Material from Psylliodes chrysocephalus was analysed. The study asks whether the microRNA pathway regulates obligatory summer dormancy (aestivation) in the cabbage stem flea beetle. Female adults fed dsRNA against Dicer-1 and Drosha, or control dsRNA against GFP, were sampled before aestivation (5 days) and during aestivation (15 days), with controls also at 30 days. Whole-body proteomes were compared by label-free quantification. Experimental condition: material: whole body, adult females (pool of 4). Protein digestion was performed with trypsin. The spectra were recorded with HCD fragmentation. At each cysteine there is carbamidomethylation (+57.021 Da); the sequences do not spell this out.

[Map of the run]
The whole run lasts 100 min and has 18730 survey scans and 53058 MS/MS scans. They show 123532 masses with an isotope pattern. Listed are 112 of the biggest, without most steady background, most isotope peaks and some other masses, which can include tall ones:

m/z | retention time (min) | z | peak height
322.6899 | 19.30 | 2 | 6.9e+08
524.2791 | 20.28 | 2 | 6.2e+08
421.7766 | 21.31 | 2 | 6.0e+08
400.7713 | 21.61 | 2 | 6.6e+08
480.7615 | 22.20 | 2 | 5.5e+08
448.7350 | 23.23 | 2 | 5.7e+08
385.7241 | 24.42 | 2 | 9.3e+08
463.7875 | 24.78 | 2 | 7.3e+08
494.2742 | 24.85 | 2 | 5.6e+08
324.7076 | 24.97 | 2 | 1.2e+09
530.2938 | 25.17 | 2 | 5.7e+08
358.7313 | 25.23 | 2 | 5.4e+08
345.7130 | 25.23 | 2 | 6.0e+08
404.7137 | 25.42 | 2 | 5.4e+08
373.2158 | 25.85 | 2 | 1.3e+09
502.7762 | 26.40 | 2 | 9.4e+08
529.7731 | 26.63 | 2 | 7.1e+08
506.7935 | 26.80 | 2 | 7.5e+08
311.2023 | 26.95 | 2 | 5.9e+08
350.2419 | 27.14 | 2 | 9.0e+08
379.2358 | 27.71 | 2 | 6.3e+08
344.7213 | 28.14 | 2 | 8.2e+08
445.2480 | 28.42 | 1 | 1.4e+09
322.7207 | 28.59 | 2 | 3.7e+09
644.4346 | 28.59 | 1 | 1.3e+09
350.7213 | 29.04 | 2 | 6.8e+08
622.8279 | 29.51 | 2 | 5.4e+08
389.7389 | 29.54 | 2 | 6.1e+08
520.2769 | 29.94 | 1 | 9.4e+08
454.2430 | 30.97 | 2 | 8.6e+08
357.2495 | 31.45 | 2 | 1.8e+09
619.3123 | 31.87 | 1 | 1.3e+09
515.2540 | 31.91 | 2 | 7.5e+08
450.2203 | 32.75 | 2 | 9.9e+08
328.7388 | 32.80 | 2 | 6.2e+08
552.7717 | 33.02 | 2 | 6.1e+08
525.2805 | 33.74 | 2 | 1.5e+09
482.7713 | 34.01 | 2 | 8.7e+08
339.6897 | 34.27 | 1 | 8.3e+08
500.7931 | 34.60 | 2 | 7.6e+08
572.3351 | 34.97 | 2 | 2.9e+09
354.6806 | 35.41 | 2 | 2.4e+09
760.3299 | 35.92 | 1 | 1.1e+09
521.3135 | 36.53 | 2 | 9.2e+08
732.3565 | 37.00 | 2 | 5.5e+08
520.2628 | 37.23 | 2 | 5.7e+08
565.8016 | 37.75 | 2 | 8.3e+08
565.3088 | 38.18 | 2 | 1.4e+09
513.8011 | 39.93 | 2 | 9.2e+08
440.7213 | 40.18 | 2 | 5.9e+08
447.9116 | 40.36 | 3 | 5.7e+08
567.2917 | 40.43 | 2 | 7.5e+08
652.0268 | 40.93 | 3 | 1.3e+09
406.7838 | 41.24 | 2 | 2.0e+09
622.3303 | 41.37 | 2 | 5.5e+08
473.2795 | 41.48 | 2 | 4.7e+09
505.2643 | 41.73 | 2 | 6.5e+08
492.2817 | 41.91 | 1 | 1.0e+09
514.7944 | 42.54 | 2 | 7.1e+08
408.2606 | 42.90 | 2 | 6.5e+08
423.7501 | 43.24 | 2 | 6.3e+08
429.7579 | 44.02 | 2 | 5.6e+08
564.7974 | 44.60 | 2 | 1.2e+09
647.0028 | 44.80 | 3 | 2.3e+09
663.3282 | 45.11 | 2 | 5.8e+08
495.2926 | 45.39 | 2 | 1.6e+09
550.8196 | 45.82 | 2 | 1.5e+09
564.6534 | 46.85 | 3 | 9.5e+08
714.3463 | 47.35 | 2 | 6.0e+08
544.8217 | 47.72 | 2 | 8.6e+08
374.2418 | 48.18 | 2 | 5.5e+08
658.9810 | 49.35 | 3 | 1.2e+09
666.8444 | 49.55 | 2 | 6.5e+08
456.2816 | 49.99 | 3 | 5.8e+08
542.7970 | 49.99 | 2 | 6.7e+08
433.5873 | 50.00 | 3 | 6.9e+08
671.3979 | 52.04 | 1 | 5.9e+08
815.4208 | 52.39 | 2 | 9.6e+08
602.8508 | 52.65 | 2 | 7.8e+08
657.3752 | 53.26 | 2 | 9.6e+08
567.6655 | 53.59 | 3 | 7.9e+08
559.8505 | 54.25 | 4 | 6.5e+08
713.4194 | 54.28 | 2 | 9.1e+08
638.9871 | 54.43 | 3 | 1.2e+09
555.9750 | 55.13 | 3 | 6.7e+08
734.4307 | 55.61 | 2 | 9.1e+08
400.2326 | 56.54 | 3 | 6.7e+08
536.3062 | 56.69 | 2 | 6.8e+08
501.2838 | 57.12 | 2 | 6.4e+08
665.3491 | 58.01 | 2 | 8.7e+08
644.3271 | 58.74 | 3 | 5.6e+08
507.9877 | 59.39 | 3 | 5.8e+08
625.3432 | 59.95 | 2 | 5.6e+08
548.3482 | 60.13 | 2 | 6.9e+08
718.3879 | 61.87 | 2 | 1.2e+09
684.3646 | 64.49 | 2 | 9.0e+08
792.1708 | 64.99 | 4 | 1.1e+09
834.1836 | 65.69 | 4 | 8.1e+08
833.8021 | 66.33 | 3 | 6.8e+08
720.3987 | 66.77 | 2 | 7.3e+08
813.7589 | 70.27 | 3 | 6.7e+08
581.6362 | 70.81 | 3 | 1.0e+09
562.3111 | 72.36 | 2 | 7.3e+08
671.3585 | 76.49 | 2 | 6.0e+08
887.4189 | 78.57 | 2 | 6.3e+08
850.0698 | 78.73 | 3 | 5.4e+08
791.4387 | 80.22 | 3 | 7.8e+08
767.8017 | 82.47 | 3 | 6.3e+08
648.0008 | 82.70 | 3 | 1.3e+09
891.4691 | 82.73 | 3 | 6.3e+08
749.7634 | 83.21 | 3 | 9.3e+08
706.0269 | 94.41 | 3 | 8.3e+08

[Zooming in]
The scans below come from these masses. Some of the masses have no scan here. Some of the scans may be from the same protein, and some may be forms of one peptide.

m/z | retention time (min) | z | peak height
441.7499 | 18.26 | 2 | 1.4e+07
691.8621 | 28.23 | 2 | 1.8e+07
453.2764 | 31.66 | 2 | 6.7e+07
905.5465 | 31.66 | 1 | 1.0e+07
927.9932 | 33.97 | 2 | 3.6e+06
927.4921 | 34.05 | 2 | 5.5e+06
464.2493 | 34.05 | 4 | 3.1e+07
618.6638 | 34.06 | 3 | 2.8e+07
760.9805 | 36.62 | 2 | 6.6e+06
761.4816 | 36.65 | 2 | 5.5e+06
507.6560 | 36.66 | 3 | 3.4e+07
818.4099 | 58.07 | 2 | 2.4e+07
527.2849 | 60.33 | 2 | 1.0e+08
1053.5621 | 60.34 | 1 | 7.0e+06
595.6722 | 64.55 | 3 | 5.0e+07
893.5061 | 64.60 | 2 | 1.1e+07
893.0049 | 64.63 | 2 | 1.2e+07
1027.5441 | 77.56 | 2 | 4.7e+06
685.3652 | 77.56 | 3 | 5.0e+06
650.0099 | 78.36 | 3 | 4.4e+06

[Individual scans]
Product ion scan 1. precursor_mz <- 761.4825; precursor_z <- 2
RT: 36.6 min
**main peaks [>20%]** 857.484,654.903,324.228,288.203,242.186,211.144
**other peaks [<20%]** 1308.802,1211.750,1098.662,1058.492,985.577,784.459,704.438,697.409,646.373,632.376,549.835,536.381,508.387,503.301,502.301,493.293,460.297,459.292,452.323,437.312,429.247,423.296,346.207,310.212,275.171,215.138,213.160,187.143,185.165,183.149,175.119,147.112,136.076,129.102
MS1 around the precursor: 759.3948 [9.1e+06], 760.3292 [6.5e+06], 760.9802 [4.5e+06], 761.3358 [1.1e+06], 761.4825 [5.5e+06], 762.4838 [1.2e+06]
Explained peaks: {"175.12": "y(1) +R", "632.38": "y(6)", "857.48": "y(9) +PGA", "429.25": "y(9)(2+)", "985.58": "y(10) +K", "493.29": "y(10)(2+)", "1098.66": "y(11) +L", "549.84": "y(11)(2+)", "1211.75": "y(12) +I", "1308.80": "y(13) +P", "654.90": "y(13)(2+)", "704.44": "y(14)(2+) +V", "213.16": "b(2) +IV", "310.21": "b(3) +P", "423.30": "b(4) +I", "536.38": "b(5) +L", "185.17": "a(2)", "508.39": "a(5)", "183.15": "internal PI-CO", "211.14": "internal PI", "242.19": "internal LK", "324.23": "internal PIL", "452.32": "internal PILK"}
Best match: IVPILKPGAGVVTTR via the M+1 peak
Assignment confidence: 0.99

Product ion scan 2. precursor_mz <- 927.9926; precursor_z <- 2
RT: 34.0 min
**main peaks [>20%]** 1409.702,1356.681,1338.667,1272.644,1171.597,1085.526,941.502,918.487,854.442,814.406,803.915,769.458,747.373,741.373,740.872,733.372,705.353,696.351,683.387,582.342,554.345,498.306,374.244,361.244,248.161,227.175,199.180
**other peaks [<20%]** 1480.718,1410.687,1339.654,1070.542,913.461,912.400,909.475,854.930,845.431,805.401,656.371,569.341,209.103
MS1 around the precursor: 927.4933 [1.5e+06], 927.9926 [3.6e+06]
Explained peaks: {"248.16": "y(2) +TK", "361.24": "y(3) +I", "498.31": "y(4) +H", "569.34": "y(5) +A", "656.37": "y(6) +S", "769.46": "y(7) +L", "941.50": "y(9) +GD", "1070.54": "y(10) +E", "1171.60": "y(11) +T", "1272.64": "y(12) +T", "1409.70": "y(13) +H", "705.35": "y(13)(2+)", "740.87": "y(14)(2+) +A", "814.41": "y(15)(2+) +F", "227.18": "b(2) +LL", "374.24": "b(3) +F", "582.34": "b(5) +AH", "683.39": "b(6) +T", "1085.53": "b(10)", "1356.68": "b(13) +LSA", "747.37": "b(14)(2+) +H", "803.92": "b(15)(2+) +I", "854.44": "b(16)(2+) +T", "696.35": "y(13)-H2O(2+)", "805.40": "y(15)-H2O(2+)", "1338.67": "b(13)-H2O", "845.43": "b(16)-H2O(2+)", "199.18": "a(2)", "554.35": "a(5)", "918.49": "precursor-H2O(2+)", "209.10": "internal AH", "741.37": "y(14)(2+) 13C"}
Best match: LLFAHTTEGDLSAHITK via the M+1 peak
Assignment confidence: 0.99

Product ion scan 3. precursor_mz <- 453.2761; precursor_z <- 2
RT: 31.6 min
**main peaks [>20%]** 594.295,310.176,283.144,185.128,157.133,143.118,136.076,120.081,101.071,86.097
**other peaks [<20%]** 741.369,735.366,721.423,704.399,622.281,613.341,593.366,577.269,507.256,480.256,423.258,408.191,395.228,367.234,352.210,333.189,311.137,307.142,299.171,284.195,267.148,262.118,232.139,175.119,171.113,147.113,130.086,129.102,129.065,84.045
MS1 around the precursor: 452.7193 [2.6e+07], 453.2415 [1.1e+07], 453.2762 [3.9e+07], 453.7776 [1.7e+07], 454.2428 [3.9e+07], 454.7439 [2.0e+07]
Explained peaks: {"147.11": "y(1) +K", "310.18": "y(2) +Y", "423.26": "y(3) +I", "593.37": "y(5) +GL", "721.42": "y(6) +Q", "185.13": "b(2) +AL", "129.10": "y(1)-H2O", "130.09": "y(1)-NH3", "704.40": "y(6)-NH3", "157.13": "a(2)", "143.12": "internal GL-CO", "171.11": "internal GL", "284.20": "internal GLI", "299.17": "internal LQG", "84.05": "imm(Q-NH3)", "86.10": "imm(L/I)", "101.07": "imm(Q)", "136.08": "imm(Y)"}
Best match: ALQGLIYK
Assignment confidence: 0.99

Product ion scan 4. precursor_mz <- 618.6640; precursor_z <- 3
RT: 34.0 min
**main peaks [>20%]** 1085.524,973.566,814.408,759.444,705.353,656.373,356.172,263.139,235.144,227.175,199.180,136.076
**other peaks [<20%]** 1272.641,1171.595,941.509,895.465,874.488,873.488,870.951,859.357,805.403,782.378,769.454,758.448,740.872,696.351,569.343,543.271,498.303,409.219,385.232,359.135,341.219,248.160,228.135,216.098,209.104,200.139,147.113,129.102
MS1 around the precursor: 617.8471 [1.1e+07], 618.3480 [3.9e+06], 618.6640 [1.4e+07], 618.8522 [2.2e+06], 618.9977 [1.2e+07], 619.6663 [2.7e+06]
Explained peaks: {"147.11": "y(1) +K", "248.16": "y(2) +T", "498.30": "y(4) +HI", "569.34": "y(5) +A", "656.37": "y(6) +S", "769.45": "y(7) +L", "385.23": "y(7)(2+)", "941.51": "y(9) +GD", "1171.60": "y(11) +TE", "1272.64": "y(12) +T", "705.35": "y(13)(2+) +H", "740.87": "y(14)(2+) +A", "814.41": "y(15)(2+) +F", "870.95": "y(16)(2+) +L", "227.18": "b(2) +LL", "1085.52": "b(10)", "543.27": "b(10)(2+)", "129.10": "y(1)-H2O", "696.35": "y(13)-H2O(2+)", "805.40": "y(15)-H2O(2+)", "895.47": "b(8)-H2O", "199.18": "a(2)", "209.10": "internal AH", "356.17": "internal FAH", "409.22": "internal LSAH"}
Best match: LLFAHTTEGDLSAHITK
Assignment confidence: 0.99

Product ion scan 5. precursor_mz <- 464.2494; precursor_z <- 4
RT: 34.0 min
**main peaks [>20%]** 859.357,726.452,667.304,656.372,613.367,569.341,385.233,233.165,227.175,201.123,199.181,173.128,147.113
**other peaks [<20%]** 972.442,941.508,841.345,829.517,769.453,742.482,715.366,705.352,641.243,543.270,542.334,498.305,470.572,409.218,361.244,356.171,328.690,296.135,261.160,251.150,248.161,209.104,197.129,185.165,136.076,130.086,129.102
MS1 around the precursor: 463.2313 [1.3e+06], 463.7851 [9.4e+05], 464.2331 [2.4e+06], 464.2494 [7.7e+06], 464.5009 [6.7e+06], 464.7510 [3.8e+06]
Same neutral mass as scan 4, at another charge and at about the same time. The peaks in common include that scan's y(2), y(4), y(5), y(6), y(7), y(7)(2+), y(9) and y(13)(2+).
Explained peaks: {"147.11": "y(1) +K", "248.16": "y(2) +T", "361.24": "y(3) +I", "498.31": "y(4) +H", "569.34": "y(5) +A", "656.37": "y(6) +S", "328.69": "y(6)(2+)", "769.45": "y(7) +L", "385.23": "y(7)(2+)", "941.51": "y(9) +GD", "705.35": "y(13)(2+)", "470.57": "y(13)(3+)", "227.18": "b(2) +LL", "543.27": "b(10)(2+)", "129.10": "y(1)-H2O", "130.09": "y(1)-NH3", "199.18": "a(2)", "173.13": "internal LS-CO", "201.12": "internal LS", "209.10": "internal AH", "233.17": "internal LF-CO", "251.15": "internal HI", "261.16": "internal LF", "296.14": "internal SAH", "356.17": "internal FAH", "409.22": "internal LSAH"}
Best match: LLFAHTTEGDLSAHITK
Assignment confidence: 0.99

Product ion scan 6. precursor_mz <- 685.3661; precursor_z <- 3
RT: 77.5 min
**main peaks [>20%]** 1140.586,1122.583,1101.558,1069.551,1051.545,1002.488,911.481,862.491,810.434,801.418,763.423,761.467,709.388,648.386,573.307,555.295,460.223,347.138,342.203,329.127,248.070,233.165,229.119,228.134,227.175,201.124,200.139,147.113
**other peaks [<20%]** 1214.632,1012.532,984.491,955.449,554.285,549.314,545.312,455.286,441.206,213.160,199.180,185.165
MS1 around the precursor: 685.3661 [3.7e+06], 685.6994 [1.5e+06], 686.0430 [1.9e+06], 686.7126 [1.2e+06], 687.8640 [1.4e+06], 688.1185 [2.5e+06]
Explained peaks: {"147.11": "y(1) +K", "709.39": "y(6)", "810.43": "y(7) +T", "911.48": "y(8) +T", "1012.53": "y(9) +T", "1069.55": "y(10) +G", "1140.59": "y(11) +A", "248.07": "b(2) +CS", "347.14": "b(3) +V", "460.22": "b(4) +L", "573.31": "b(5) +L", "801.42": "b(7) +LD", "1051.55": "y(10)-H2O", "1122.58": "y(11)-H2O", "329.13": "b(3)-H2O", "555.30": "b(5)-H2O", "545.31": "a(5)", "185.17": "internal VL-CO", "199.18": "internal LL-CO", "201.12": "internal LD-CO", "213.16": "internal VL", "227.18": "internal LL", "229.12": "internal LD", "342.20": "internal LLD", "455.29": "internal LLLD"}
Best match: CSVLLLDIAGTTTSNTFLK
Assignment confidence: 0.99

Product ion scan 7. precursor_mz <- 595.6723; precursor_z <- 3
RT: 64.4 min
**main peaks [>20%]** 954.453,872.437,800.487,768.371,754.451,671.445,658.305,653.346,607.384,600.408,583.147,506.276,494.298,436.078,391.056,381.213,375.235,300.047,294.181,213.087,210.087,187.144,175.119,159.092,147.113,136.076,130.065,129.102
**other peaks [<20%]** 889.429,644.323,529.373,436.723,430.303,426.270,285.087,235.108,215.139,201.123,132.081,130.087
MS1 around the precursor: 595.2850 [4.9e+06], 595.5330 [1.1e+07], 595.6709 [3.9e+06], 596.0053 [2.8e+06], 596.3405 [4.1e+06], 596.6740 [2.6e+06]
Explained peaks: {"147.11": "y(1) +K", "430.30": "y(4) +ALV", "529.37": "y(5) +V", "600.41": "y(6) +A", "671.45": "y(7) +A", "800.49": "y(8) +E", "215.14": "b(2) +TL", "644.32": "b(6)", "872.44": "b(8) +LD", "436.72": "b(8)(2+)", "129.10": "y(1)-H2O", "130.09": "y(1)-NH3", "187.14": "a(2)"}
Best match: TLKDGELDLEAAVALVK
Assignment confidence: 0.99

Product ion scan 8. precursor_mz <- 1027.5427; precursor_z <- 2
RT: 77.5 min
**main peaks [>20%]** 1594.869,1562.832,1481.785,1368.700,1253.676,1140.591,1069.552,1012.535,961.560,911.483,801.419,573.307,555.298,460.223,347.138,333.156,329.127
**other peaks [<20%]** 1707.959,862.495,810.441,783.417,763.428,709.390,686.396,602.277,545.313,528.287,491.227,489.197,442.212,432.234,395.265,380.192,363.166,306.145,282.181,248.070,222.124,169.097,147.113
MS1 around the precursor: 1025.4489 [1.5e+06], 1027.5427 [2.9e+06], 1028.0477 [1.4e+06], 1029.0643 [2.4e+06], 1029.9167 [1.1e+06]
The same neutral mass as scan 6, at another charge and at about the same time. The peaks in common include that scan's b(7), y(1), y(6), y(7), y(8), y(9), y(10) and y(11).
Explained peaks: {"147.11": "y(1) +K", "709.39": "y(6)", "810.44": "y(7) +T", "911.48": "y(8) +T", "1012.54": "y(9) +T", "1069.55": "y(10) +G", "1140.59": "y(11) +A", "1253.68": "y(12) +I", "1368.70": "y(13) +D", "1481.79": "y(14) +L", "1594.87": "y(15) +L", "1707.96": "y(16) +L", "248.07": "b(2) +CS", "347.14": "b(3) +V", "460.22": "b(4) +L", "573.31": "b(5) +L", "686.40": "b(6) +L", "801.42": "b(7) +D", "329.13": "b(3)-H2O", "442.21": "b(4)-H2O", "555.30": "b(5)-H2O", "545.31": "a(5)", "363.17": "internal NTF"}
Best match: CSVLLLDIAGTTTSNTFLK
Assignment confidence: 0.99

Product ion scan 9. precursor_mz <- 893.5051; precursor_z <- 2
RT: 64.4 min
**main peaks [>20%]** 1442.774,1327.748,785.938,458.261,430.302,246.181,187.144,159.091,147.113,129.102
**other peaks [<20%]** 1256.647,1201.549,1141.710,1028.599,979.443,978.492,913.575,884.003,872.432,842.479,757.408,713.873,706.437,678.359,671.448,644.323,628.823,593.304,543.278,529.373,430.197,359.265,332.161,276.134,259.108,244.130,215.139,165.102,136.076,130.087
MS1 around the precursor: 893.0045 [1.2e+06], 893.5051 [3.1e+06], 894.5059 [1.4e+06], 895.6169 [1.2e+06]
Explained peaks: {"147.11": "y(1) +K", "246.18": "y(2) +V", "359.27": "y(3) +L", "430.30": "y(4) +A", "529.37": "y(5) +V", "671.45": "y(7) +AA", "913.58": "y(9) +LE", "1028.60": "y(10) +D", "1327.75": "y(13) +GEL", "1442.77": "y(14) +D", "785.94": "y(15)(2+) +K", "842.48": "y(16)(2+) +L", "215.14": "b(2) +TL", "458.26": "b(4) +KD", "644.32": "b(6) +GE", "757.41": "b(7) +L", "872.43": "b(8) +D", "593.30": "b(11)(2+) +LEA", "1256.65": "b(12) +A", "628.82": "b(12)(2+)", "678.36": "b(13)(2+) +V", "713.87": "b(14)(2+) +A", "129.10": "y(1)-H2O", "130.09": "y(1)-NH3", "187.14": "a(2)", "884.00": "precursor-H2O(2+)", "244.13": "internal KD"}
Best match: TLKDGELDLEAAVALVK via the M+1 peak
Assignment confidence: 0.99

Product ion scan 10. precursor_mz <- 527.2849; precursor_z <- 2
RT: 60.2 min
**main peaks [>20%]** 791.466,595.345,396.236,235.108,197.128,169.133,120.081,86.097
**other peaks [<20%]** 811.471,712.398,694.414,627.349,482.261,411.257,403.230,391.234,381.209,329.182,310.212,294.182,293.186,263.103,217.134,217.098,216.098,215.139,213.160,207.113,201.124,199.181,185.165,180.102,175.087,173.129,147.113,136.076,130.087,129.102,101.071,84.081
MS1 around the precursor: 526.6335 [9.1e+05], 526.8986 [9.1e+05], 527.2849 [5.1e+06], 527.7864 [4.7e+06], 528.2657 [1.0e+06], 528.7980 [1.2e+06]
Explained peaks: {"147.11": "y(1) +K", "294.18": "y(2) +F", "381.21": "y(3) +S", "482.26": "y(4) +T", "595.35": "y(5) +I", "694.41": "y(6) +V", "791.47": "y(7) +P", "396.24": "y(7)(2+)", "263.10": "b(2) +DF", "129.10": "y(1)-H2O", "130.09": "y(1)-NH3", "235.11": "a(2)", "169.13": "internal PV-CO", "185.17": "internal VI-CO", "197.13": "internal PV", "213.16": "internal VI", "215.14": "internal IT", "310.21": "internal PVI", "411.26": "internal PVIT", "84.08": "imm(K-NH3)", "86.10": "imm(L/I)", "120.08": "imm(F)"}
Best match: DFPVITSFK
Assignment confidence: 0.99

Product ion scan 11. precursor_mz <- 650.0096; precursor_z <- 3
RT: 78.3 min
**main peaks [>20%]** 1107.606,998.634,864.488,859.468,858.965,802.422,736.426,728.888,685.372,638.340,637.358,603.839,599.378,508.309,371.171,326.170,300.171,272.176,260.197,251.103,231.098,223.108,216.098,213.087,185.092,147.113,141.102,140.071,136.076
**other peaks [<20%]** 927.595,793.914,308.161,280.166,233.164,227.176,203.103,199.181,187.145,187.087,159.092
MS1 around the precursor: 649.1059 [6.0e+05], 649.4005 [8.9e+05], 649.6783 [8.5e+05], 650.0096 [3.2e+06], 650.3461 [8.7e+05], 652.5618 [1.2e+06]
Explained peaks: {"147.11": "y(1) +K", "260.20": "y(2) +L", "508.31": "y(4) +TF", "637.36": "y(5) +E", "736.43": "y(6) +V", "864.49": "y(7) +Q", "1107.61": "y(9) +DK", "603.84": "y(10)(2+) +V", "685.37": "y(11)(2+) +Y", "728.89": "y(12)(2+) +S", "802.42": "y(13)(2+) +F", "858.97": "y(14)(2+) +L", "231.10": "b(2) +ET", "793.91": "y(13)-NH3(2+)", "213.09": "b(2)-H2O", "326.17": "b(3)-H2O", "203.10": "a(2)", "223.11": "internal SY-CO", "251.10": "internal SY", "136.08": "imm(Y)", "859.47": "y(14)(2+) 13C"}
Best match: ETLFSYVDKQVETFLK via the M+1 peak
Assignment confidence: 0.99

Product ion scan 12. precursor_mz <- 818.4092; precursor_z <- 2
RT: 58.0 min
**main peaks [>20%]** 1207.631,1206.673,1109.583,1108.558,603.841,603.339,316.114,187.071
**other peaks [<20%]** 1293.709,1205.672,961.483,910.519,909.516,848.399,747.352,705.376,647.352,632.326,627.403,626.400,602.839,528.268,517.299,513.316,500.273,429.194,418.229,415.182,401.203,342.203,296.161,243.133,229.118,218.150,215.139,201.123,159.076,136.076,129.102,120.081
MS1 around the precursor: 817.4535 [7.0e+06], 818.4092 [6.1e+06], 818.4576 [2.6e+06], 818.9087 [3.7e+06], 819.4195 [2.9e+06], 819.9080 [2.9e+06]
Explained peaks: {"218.15": "y(2) +AK", "418.23": "y(4) +AE", "517.30": "y(5) +V", "632.33": "y(6) +D", "747.35": "y(7) +D", "848.40": "y(8) +T", "961.48": "y(9) +I", "1108.56": "y(10) +F", "1207.63": "y(11) +V", "187.07": "b(2) +GE", "316.11": "b(3) +E", "429.19": "b(4) +I", "528.27": "b(5) +V", "129.10": "y(1)-H2O", "201.12": "y(2)-NH3", "401.20": "y(4)-NH3", "500.27": "y(5)-NH3", "159.08": "a(2)", "215.14": "internal IT", "243.13": "internal EI", "415.18": "internal DVAE", "120.08": "imm(F)"}
Best match: GEEIVFITDDVAEAK
Assignment confidence: 0.99
Apparently also in the isolation window: VELSPPTPADIPQIR, 2+, precursor 816.96. Ions: b(2) 229.12, b(3) 342.20, y(4) 513.32, y(5) 626.40, y(8) 909.52

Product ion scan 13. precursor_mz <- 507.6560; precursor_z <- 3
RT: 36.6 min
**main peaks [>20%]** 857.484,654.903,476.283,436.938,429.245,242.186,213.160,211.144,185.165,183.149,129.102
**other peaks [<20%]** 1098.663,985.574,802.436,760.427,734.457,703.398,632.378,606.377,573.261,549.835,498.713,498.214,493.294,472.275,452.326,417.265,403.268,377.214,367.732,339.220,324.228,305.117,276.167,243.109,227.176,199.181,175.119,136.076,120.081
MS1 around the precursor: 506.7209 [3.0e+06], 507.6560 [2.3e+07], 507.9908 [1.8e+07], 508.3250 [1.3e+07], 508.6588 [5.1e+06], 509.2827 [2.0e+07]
Explained peaks: {"175.12": "y(1) +R", "276.17": "y(2) +T", "377.21": "y(3) +T", "476.28": "y(4) +V", "632.38": "y(6) +GV", "760.43": "y(8) +GA", "857.48": "y(9) +P", "429.25": "y(9)(2+)", "985.57": "y(10) +K", "493.29": "y(10)(2+)", "1098.66": "y(11) +L", "549.84": "y(11)(2+)", "606.38": "y(12)(2+) +I", "654.90": "y(13)(2+) +P", "436.94": "y(13)(3+)", "213.16": "b(2) +IV", "324.23": "b(6)-NH3(2+)", "185.17": "a(2)", "183.15": "internal PI-CO", "199.18": "internal IL-CO", "211.14": "internal PI", "227.18": "internal IL", "242.19": "internal LK", "452.33": "internal PILK"}
Best match: IVPILKPGAGVVTTR
Assignment confidence: 0.99

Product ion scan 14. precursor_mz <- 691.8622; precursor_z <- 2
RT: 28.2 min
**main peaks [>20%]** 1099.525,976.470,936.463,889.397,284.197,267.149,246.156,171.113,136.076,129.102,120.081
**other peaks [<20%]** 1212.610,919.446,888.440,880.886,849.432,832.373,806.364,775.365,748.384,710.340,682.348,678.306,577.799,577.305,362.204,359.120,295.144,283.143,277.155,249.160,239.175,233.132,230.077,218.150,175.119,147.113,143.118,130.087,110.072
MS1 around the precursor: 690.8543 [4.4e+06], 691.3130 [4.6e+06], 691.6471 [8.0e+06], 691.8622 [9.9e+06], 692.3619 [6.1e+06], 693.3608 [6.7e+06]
Explained peaks: {"147.11": "y(1) +K", "362.20": "y(3) +SQ", "748.38": "y(7)", "849.43": "y(8) +T", "936.46": "y(9) +S", "1099.53": "y(10) +Y", "1212.61": "y(11) +I", "171.11": "b(2) +VA", "284.20": "b(3) +I", "129.10": "y(1)-H2O", "130.09": "y(1)-NH3", "143.12": "a(2)", "136.08": "imm(Y)"}
Best match: VAIYSTGSLESQK
Assignment confidence: 0.99

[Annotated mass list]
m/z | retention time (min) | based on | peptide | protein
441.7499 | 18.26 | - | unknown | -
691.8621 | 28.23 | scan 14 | VAIYSTGSLESQK | Enolase-phosphatase E1 (A0A9P0GIT0)
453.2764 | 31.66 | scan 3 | ALQGLIYK | Enolase-phosphatase E1 (A0A9P0GIT0)
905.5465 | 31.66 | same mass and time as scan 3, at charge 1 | ALQGLIYK | Enolase-phosphatase E1 (A0A9P0GIT0)
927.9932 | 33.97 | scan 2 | LLFAHTTEGDLSAHITK via the M+1 peak | Enolase-phosphatase E1 (A0A9P0GIT0)
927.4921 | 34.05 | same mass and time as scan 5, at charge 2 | LLFAHTTEGDLSAHITK | Enolase-phosphatase E1 (A0A9P0GIT0)
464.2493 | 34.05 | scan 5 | LLFAHTTEGDLSAHITK | Enolase-phosphatase E1 (A0A9P0GIT0)
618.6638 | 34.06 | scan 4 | LLFAHTTEGDLSAHITK | Enolase-phosphatase E1 (A0A9P0GIT0)
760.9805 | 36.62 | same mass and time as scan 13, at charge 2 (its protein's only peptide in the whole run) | IVPILKPGAGVVTTR | Acetyl-CoA hydrolase (A0A9P0CL54) (rests on one peptide)
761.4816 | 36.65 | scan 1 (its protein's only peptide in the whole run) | IVPILKPGAGVVTTR via the M+1 peak | Acetyl-CoA hydrolase (A0A9P0CL54) (rests on one peptide)
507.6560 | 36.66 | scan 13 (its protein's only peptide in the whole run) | IVPILKPGAGVVTTR | Acetyl-CoA hydrolase (A0A9P0CL54) (rests on one peptide)
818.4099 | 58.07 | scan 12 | GEEIVFITDDVAEAK | Enolase-phosphatase E1 (A0A9P0GIT0)
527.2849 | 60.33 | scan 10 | DFPVITSFK | Enolase-phosphatase E1 (A0A9P0GIT0)
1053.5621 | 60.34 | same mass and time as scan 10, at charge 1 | DFPVITSFK | Enolase-phosphatase E1 (A0A9P0GIT0)
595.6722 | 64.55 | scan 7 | TLKDGELDLEAAVALVK | Enolase-phosphatase E1 (A0A9P0GIT0)
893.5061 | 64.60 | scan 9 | TLKDGELDLEAAVALVK via the M+1 peak | Enolase-phosphatase E1 (A0A9P0GIT0)
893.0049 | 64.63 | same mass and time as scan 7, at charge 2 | TLKDGELDLEAAVALVK | Enolase-phosphatase E1 (A0A9P0GIT0)
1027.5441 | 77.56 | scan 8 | CSVLLLDIAGTTTSNTFLK | Enolase-phosphatase E1 (A0A9P0GIT0)
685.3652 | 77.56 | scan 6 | CSVLLLDIAGTTTSNTFLK | Enolase-phosphatase E1 (A0A9P0GIT0)
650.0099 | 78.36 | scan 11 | ETLFSYVDKQVETFLK via the M+1 peak | Enolase-phosphatase E1 (A0A9P0GIT0)

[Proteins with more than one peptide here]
- Scans 2, 3, 4, 5, 6, 7, 8, 9, 10, 11, 12 and 14: 8 peptides of Enolase-phosphatase E1 (PSYICH_LOCUS10819, A0A9P0GIT0). These scans cover residues 15-49, 63-79, 93-100, 129-158, 184-198 and 225-233 of its 762 residues.